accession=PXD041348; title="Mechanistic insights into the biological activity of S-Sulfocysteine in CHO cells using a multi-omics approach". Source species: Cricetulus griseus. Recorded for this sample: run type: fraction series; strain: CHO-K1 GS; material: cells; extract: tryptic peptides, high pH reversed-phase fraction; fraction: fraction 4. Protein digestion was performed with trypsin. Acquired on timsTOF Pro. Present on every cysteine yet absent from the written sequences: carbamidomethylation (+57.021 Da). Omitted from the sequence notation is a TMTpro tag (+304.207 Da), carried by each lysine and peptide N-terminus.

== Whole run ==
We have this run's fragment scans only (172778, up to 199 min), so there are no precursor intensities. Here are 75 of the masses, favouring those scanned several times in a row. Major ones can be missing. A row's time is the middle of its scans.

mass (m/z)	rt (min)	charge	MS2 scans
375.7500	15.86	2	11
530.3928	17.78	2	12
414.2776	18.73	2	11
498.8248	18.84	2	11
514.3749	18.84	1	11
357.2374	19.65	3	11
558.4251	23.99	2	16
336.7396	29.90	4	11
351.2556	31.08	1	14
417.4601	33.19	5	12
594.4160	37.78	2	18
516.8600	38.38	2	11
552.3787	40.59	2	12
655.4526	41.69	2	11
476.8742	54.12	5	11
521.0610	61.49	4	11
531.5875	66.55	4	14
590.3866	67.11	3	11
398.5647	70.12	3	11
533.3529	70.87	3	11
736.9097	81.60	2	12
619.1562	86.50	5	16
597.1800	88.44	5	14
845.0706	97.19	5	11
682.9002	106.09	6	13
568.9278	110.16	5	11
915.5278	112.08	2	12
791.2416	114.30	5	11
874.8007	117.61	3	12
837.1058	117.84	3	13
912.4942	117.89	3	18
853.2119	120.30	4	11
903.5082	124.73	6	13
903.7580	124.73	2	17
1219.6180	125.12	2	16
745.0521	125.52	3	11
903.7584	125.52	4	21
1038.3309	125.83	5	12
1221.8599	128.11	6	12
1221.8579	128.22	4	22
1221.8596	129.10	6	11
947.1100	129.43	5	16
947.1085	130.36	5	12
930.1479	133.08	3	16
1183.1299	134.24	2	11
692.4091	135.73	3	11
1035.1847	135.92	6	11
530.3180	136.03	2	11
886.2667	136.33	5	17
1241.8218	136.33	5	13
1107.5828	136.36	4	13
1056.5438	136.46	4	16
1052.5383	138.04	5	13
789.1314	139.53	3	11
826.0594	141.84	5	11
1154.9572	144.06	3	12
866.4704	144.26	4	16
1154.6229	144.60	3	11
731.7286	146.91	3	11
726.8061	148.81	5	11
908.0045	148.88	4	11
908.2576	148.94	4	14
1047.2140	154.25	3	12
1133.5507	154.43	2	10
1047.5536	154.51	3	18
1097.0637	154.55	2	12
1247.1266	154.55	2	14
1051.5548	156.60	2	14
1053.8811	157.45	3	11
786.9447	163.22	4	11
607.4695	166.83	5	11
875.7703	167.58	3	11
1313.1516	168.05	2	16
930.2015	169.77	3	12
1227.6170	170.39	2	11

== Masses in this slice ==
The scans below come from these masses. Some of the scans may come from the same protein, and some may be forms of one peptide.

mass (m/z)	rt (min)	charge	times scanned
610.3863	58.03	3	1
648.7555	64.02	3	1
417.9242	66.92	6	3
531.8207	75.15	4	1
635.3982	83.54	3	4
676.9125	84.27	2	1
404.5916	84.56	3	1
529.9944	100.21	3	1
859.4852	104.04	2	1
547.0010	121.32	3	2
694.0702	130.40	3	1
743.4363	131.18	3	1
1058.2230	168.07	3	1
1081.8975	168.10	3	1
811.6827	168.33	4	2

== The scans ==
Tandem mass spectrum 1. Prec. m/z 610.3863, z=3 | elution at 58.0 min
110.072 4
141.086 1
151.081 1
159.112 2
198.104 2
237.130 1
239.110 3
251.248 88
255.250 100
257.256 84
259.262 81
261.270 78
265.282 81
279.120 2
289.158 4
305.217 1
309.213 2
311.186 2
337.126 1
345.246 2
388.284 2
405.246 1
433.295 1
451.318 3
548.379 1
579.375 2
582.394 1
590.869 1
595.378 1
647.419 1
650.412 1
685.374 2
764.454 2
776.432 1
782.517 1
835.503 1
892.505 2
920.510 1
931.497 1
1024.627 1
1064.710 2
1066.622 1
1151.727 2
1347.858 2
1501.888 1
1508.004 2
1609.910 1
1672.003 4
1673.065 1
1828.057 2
Best hit: KSLQNAQK, probability 90%
From: Structural maintenance of chromosomes protein (Smc1a, G3H7U2)
Assigned peaks: 451.318 is y1 | 579.375 is y2 | 650.412 is y3 | 764.454 is y4 | 892.505 is y5

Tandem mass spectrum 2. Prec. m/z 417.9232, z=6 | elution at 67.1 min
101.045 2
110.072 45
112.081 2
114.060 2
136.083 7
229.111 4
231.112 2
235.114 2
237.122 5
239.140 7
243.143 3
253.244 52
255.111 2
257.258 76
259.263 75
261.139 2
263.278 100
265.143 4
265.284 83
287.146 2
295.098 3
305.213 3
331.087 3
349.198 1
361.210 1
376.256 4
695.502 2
Best hit: none found

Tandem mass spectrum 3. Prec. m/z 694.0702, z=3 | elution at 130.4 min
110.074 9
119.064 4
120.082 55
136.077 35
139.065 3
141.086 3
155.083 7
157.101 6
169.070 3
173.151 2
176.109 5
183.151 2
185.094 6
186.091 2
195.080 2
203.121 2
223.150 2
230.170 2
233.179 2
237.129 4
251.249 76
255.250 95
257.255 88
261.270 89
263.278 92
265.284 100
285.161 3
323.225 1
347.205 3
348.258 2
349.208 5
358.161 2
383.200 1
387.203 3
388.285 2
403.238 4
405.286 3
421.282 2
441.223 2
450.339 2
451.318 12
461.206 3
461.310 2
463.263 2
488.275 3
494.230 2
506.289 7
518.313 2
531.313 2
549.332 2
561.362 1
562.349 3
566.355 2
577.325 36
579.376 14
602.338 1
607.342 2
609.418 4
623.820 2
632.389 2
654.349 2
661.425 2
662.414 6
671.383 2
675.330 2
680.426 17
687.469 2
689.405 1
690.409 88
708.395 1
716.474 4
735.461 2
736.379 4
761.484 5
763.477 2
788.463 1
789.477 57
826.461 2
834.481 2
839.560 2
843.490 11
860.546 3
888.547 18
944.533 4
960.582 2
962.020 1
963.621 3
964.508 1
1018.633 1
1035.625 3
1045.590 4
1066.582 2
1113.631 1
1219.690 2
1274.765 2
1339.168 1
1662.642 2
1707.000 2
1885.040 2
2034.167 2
Best hit: NSALVVFTTYTQK, probability 99%
From: Golgi to ER traffic protein 4 (Get4, A0A8C2M4F2)
Assigned peaks: 451.318 is y1 | 579.376 is y2 | 680.426 is y3 | 843.490 is y4 | 944.533 is y5 | 1045.590 is y6 | 506.289 is b2 | 577.325 is b3 | 690.409 is b4 | 789.477 is b5 | 888.547 is b6 | 1035.625 is b7 | 562.349 is y2-NH3 | 662.414 is y3-H2O | 826.461 is y4-NH3 | 488.275 is b2-H2O | 1219.690 is b9-H2O | 549.332 is a3 | 761.484 is a5 | 860.546 is a6 | 120.082 is imm. F | 136.077 is imm. Y

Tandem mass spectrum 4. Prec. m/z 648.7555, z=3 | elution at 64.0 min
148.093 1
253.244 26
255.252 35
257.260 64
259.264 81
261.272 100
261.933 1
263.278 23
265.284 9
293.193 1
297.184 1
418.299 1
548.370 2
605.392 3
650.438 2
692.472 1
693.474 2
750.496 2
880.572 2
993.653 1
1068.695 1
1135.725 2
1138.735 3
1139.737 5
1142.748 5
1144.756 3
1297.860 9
Best hit: no reliable match

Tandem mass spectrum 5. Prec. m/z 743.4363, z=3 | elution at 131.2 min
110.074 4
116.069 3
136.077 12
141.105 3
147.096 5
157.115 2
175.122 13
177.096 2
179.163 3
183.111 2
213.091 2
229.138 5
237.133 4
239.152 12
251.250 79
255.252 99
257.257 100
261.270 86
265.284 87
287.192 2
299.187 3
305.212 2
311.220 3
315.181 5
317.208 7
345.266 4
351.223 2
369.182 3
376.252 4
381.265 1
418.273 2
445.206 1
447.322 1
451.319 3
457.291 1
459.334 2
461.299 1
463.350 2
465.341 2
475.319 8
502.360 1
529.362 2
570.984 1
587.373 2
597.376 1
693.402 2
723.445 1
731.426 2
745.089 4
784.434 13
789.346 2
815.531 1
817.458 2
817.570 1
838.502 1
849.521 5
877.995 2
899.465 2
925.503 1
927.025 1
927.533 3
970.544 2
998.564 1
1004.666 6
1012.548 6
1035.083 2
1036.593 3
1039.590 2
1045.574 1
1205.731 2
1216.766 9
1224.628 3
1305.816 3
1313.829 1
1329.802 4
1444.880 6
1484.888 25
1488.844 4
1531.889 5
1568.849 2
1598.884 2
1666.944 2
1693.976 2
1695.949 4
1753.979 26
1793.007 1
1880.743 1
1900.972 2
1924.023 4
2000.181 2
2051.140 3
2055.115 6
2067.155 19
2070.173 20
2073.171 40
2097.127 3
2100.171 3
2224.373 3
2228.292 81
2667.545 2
Best hit: AVPKPDLDSYVFLR, probability 90%
From: DNA replication complex GINS protein SLD5 (I79_010104, G3HHI5)
Assigned peaks: 175.122 is y1 | 784.434 is y6 | 899.465 is y7 | 1012.548 is y8 | 1224.628 is y10 | 1753.979 is y12 | 927.025 is y13²⁺ | 376.252 is b1 | 475.319 is b2 | 1004.666 is b4 | 1216.766 is b6 | 1444.880 is b8 | 1531.889 is b9 | 447.322 is a2 | 2228.292 is prec | 136.077 is imm. Y | 305.212 is cleaved tag

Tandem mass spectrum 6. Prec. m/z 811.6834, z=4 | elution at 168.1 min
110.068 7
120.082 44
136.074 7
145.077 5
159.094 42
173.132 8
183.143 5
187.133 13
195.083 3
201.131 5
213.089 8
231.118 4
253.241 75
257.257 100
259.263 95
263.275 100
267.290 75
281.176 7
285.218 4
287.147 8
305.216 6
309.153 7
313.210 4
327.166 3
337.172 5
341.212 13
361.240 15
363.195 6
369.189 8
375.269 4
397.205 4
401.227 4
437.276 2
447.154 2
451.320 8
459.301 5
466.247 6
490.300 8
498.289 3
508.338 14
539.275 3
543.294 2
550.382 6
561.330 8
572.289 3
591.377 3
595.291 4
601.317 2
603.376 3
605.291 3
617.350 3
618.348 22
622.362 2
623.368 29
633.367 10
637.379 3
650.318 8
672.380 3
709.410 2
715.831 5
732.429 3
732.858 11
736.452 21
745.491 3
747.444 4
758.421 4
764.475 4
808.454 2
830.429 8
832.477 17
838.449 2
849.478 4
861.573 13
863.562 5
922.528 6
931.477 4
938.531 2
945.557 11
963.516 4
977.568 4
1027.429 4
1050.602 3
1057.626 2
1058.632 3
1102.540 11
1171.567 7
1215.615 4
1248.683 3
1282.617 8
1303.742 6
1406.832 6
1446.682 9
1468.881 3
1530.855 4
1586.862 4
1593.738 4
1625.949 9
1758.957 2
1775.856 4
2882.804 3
Best hit: ANAGPDTNGSQFFVTLAPTQWLDGK, probability 99%
From: Peptidyl-prolyl cis-trans isomerase (Ppil1, G3HKD0)
Assigned peaks: 451.320 is y1 | 508.338 is y2 | 623.368 is y3 | 736.452 is y4 | 922.528 is y5 | 1050.602 is y6 | 1248.683 is y8 | 490.300 is b2 | 561.330 is b3 | 618.348 is b4 | 830.429 is b6 | 931.477 is b7 | 1102.540 is b9 | 758.421 is y11-H2O²⁺ | 808.454 is y12-NH3²⁺ | 601.317 is b4-NH3 | 1171.567 is b10-H2O | 1446.682 is b12-H2O | 1593.738 is b13-H2O | 309.153 is internal PTQ-H2O | 327.166 is internal PTQ | 120.082 is imm. F | 159.094 is imm. W | 305.216 is cleaved tag

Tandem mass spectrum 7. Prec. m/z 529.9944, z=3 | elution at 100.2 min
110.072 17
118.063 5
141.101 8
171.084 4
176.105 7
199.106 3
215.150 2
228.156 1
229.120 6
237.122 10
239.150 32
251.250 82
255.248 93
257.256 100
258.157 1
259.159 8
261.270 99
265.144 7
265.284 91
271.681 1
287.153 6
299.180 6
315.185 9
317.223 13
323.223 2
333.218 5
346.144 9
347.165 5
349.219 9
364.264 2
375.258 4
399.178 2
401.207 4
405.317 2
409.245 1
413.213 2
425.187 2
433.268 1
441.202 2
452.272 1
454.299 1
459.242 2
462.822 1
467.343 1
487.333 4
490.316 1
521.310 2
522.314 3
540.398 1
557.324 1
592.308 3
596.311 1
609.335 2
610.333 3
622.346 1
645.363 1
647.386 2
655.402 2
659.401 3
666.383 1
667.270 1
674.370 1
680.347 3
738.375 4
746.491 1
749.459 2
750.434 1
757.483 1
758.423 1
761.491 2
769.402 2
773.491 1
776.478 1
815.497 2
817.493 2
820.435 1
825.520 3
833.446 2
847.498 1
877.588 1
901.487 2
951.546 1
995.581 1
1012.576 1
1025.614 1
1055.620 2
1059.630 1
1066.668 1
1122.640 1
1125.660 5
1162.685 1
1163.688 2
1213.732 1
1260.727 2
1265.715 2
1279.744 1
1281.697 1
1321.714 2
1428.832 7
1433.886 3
Best hit: KLESFLSR, probability 90%
From: Kelch domain-containing protein 3 (H671_1g1513, A0A061IPQ6)
Assigned peaks: 609.335 is y5 | 738.375 is y6 | 490.316 is b3²⁺ | 1066.668 is b4 | 1213.732 is b5 | 592.308 is y5-NH3 | 833.446 is y7-H2O | 655.402 is b6-NH3²⁺

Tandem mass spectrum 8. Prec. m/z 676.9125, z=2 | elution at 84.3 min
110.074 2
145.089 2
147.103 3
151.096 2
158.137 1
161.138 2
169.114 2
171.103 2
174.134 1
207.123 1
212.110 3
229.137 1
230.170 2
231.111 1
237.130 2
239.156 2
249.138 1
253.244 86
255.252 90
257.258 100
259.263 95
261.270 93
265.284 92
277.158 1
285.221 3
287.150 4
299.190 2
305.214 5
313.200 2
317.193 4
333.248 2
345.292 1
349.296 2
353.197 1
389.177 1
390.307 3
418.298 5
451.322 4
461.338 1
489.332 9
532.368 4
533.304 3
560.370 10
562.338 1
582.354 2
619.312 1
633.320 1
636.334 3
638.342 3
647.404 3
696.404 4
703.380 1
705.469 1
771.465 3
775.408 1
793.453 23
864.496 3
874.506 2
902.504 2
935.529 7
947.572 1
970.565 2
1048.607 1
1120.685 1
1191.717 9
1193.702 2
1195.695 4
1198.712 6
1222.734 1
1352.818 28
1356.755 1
Best hit: IAAPNMK, probability 90%
From: Structural maintenance of chromosomes protein (Smc1a, G3H7U2)
Assigned peaks: 451.322 is y1 | 582.354 is y2 | 696.404 is y3 | 793.453 is y4 | 864.496 is y5 | 935.529 is y6 | 418.298 is b1 | 489.332 is b2 | 560.370 is b3 | 771.465 is b5 | 902.504 is b6 | 390.307 is a1 | 461.338 is a2 | 532.368 is a3 | 874.506 is a6 | 1352.818 is prec | 305.214 is cleaved tag

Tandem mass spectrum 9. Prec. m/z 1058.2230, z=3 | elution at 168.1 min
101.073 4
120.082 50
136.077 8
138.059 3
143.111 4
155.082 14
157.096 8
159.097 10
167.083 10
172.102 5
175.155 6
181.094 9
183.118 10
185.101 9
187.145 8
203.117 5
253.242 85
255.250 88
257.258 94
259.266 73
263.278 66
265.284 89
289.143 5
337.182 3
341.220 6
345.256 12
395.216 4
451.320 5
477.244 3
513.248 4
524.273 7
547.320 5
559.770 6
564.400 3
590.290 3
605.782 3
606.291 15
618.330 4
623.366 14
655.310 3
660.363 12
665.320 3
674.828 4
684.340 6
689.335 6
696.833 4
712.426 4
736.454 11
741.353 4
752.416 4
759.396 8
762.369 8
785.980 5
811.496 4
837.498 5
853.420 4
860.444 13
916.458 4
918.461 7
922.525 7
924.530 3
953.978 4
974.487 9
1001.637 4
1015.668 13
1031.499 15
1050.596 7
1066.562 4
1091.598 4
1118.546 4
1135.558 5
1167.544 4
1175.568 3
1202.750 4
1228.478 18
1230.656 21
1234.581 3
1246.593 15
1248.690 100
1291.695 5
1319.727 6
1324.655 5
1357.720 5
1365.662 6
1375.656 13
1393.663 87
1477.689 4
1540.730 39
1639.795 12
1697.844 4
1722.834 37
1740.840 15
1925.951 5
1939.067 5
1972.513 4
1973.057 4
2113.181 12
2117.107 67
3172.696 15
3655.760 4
Relative to scan 6, this peptide measures about 71.06 Da lighter. Recurring here: that scan's y1, y3, y4, y5, y6 and y8. Moved by the same mass: that scan's b9 to 1031.499 (b8 here).
Best hit: NAGPDTNGSQFFVTLAPTQWLDGK, probability 99%
From: Peptidyl-prolyl cis-trans isomerase (Ppil1, G3HKD0)
Assigned peaks: 451.320 is y1 | 623.366 is y3 | 736.454 is y4 | 922.525 is y5 | 1050.596 is y6 | 1248.690 is y8 | 1319.727 is y9 | 660.363 is y9²⁺ | 547.320 is b3 | 759.396 is b5 | 860.444 is b6 | 974.487 is b7 | 1031.499 is b8 | 1118.546 is b9 | 1246.593 is b10 | 1393.663 is b11 | 1540.730 is b12 | 1639.795 is b13 | 1740.840 is b14 | 1230.656 is y8-H2O | 1091.598 is y17-NH3²⁺ | 1375.656 is b11-H2O | 1722.834 is b14-H2O | 1365.662 is a11 | 513.248 is internal PTQW | 741.353 is internal PTQWLD | 120.082 is imm. F

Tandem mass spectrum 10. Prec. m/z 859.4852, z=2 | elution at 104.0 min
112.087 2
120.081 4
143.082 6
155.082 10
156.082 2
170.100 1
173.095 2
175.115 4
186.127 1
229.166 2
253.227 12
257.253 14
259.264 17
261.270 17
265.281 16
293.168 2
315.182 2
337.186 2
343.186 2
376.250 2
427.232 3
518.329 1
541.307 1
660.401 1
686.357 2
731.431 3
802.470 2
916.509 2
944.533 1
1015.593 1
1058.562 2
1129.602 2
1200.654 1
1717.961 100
Best hit: AAAAAAAAAAPGVFAGR, probability 90%
From: Solute carrier family 15 member 4 (Slc15a4, A0A8C2QG53)
Assigned peaks: 916.509 is y10 | 1058.562 is y12 | 1129.602 is y13 | 1200.654 is y14 | 376.250 is b1 | 518.329 is b3 | 660.401 is b5 | 731.431 is b6 | 802.470 is b7 | 944.533 is b9 | 1015.593 is b10 | 686.357 is y7-NH3 | 1717.961 is prec | 112.087 is imm. R-NH3 | 120.081 is imm. F

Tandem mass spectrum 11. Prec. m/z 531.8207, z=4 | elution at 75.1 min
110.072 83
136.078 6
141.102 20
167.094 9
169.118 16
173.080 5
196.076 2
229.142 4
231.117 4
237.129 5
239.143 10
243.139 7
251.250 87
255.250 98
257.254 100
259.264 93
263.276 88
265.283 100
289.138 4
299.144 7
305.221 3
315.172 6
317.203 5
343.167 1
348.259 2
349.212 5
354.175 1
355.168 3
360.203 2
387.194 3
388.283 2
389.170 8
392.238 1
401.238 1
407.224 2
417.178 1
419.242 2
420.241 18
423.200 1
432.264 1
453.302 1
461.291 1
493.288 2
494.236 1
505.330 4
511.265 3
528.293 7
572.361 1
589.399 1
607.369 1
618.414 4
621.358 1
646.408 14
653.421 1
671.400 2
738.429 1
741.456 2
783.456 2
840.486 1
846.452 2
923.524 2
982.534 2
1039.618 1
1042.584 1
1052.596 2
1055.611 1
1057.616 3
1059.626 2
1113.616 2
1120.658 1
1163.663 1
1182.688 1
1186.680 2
Best hit: DLIHGAPVGKPAANR, probability 99%
From: Structural maintenance of chromosomes protein (Smc1a, G3H7U2)
Assigned peaks: 360.203 is y3 | 528.293 is y5 | 607.369 is y9²⁺ | 671.400 is y11²⁺ | 420.241 is b1 | 646.408 is b3 | 392.238 is b4²⁺ | 840.486 is b5 | 511.265 is y5-NH3 | 505.330 is a2 | 618.414 is a3 | 110.072 is imm. H

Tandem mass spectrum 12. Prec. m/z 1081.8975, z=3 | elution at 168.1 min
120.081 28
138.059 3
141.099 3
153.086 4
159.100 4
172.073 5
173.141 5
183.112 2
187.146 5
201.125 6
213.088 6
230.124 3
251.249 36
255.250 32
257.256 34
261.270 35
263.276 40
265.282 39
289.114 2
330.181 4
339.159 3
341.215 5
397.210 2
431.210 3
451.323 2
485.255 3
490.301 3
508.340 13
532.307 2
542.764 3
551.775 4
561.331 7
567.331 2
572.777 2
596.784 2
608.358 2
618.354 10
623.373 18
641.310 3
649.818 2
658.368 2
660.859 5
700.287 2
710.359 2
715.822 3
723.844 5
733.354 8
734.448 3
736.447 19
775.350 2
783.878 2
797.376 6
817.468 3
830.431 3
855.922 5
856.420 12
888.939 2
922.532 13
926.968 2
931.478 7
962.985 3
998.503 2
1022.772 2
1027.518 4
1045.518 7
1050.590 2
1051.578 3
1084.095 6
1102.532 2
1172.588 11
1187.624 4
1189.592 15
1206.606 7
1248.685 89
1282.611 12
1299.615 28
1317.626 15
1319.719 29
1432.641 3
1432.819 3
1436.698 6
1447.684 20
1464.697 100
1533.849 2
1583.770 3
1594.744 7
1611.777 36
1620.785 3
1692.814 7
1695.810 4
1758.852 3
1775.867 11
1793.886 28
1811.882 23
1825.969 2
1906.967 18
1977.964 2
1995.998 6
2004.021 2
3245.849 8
The same neutral mass as scan 6, at another charge and at about the same time. The peaks in common include scan 6's b9, y1, y2, y3, y4, y5, y6 and y8.
Best hit: ANAGPDTNGSQFFVTLAPTQWLDGK, probability 99%
From: Peptidyl-prolyl cis-trans isomerase (Ppil1, G3HKD0)
Assigned peaks: 451.323 is y1 | 508.340 is y2 | 623.373 is y3 | 736.447 is y4 | 922.532 is y5 | 1050.590 is y6 | 1248.685 is y8 | 1319.719 is y9 | 1432.819 is y10 | 1533.849 is y11 | 490.301 is b2 | 561.331 is b3 | 618.354 is b4 | 830.431 is b6 | 931.478 is b7 | 1045.518 is b8 | 1102.532 is b9 | 1189.592 is b10 | 1317.626 is b11 | 1464.697 is b12 | 1611.777 is b13 | 1811.882 is b15 | 1995.998 is b17 | 1027.518 is b8-H2O | 1299.615 is b11-H2O | 1447.684 is b12-NH3 | 1594.744 is b13-NH3 | 1692.814 is b14-H2O | 1793.886 is b15-H2O | 1906.967 is b16-H2O | 1977.964 is b17-H2O | 1436.698 is a12 | 1583.770 is a13 | 172.073 is internal NG | 183.112 is internal VT-H2O | 201.125 is internal VT | 213.088 is internal PD | 120.081 is imm. F

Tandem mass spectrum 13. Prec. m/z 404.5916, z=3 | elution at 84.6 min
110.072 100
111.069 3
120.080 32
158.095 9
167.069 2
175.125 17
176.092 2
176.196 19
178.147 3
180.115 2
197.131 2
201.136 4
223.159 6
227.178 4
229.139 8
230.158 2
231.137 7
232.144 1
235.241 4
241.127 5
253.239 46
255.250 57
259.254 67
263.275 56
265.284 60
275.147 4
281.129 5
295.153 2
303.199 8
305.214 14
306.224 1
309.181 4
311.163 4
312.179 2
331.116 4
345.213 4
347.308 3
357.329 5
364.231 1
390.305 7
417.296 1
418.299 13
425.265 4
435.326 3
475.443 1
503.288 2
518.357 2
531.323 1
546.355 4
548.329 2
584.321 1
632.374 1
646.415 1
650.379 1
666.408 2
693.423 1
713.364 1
Best hit: LQQLLHR, probability 80%
From: Kelch domain-containing protein 3 (H671_1g1513, A0A061IPQ6), if the peptide is right
Assigned peaks: 312.179 is y2 | 425.265 is y3 | 666.408 is y5 | 418.299 is b1 | 546.355 is b2 | 158.095 is y1-NH3 | 295.153 is y2-NH3 | 390.305 is a1 | 518.357 is a2 | 646.415 is a3 | 110.072 is imm. H | 305.214 is cleaved tag

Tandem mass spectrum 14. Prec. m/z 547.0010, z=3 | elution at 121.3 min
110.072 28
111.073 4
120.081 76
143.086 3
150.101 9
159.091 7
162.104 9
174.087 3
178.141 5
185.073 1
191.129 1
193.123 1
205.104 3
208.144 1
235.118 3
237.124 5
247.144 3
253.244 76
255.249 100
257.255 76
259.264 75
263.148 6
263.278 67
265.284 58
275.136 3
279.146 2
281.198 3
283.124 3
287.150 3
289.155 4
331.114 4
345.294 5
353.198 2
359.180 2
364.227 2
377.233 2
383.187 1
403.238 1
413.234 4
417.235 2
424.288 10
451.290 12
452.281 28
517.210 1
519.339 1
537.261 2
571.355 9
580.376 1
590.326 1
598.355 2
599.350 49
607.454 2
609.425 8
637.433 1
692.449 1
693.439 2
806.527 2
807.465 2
Best hit: FFPHILEK, probability 85%
From: DNA replication complex GINS protein SLD5 (I79_010104, G3HHI5)
Assigned peaks: 693.439 is y3 | 806.527 is y4 | 452.281 is b1 | 599.350 is b2 | 417.235 is b4²⁺ | 424.288 is a1 | 571.355 is a2 | 590.326 is internal PHILE | 110.072 is imm. H | 120.081 is imm. F

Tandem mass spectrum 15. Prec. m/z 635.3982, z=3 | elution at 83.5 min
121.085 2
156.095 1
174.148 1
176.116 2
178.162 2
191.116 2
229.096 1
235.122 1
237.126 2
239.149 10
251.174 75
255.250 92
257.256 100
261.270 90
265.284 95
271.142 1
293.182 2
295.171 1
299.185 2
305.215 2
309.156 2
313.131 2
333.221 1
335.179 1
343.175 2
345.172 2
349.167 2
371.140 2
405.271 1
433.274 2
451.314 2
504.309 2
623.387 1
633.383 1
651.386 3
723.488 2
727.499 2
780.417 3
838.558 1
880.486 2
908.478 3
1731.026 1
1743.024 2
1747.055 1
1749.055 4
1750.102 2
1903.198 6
Best hit: QAFEQIKK, probability 90%
From: Structural maintenance of chromosomes protein (Smc1a, G3H7U2)
Assigned peaks: 451.314 is y1 | 433.274 is b1 | 504.309 is b2 | 651.386 is b3 | 780.417 is b4 | 908.478 is b5 | 405.271 is a1 | 623.387 is a3 | 880.486 is a5 | 305.215 is cleaved tag

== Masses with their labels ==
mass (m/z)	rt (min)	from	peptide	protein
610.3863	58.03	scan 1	KSLQNAQK	Smc1a
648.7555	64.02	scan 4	unlabelled	-
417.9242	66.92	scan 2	unlabelled	-
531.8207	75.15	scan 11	DLIHGAPVGKPAANR	Smc1a
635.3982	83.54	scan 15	QAFEQIKK	Smc1a
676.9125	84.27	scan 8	IAAPNMK	Smc1a
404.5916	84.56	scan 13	LQQLLHR (uncertain)	Kelch domain-containing protein 3 (A0A061IPQ6), if the peptide is right
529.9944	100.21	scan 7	KLESFLSR	Kelch domain-containing protein 3 (A0A061IPQ6)
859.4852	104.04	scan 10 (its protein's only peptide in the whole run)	AAAAAAAAAAPGVFAGR	Slc15a4 (rests on one peptide)
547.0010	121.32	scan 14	FFPHILEK	DNA replication complex GINS protein SLD5 (G3HHI5)
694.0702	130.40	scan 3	NSALVVFTTYTQK	Get4
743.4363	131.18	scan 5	AVPKPDLDSYVFLR	DNA replication complex GINS protein SLD5 (G3HHI5)
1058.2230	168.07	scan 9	NAGPDTNGSQFFVTLAPTQWLDGK	Ppil1
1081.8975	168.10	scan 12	ANAGPDTNGSQFFVTLAPTQWLDGK	Ppil1
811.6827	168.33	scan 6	ANAGPDTNGSQFFVTLAPTQWLDGK	Ppil1

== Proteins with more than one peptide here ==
- Scans 1, 8, 11 and 15: 4 peptides of Structural maintenance of chromosomes protein (Smc1a, G3H7U2). These scans cover residues 63-77, 317-324, 1020-1026 and 1057-1064 of its 1233 residues.
- Scans 5 and 14: 2 peptides of DNA replication complex GINS protein SLD5 (I79_010104, G3HHI5). These scans cover residues 255-262 and 313-326 of its 375 residues.
- Scans 6, 9 and 12: 2 peptides of Peptidyl-prolyl cis-trans isomerase (Ppil1, G3HKD0). These scans cover residues 101-125 of its 166 residues.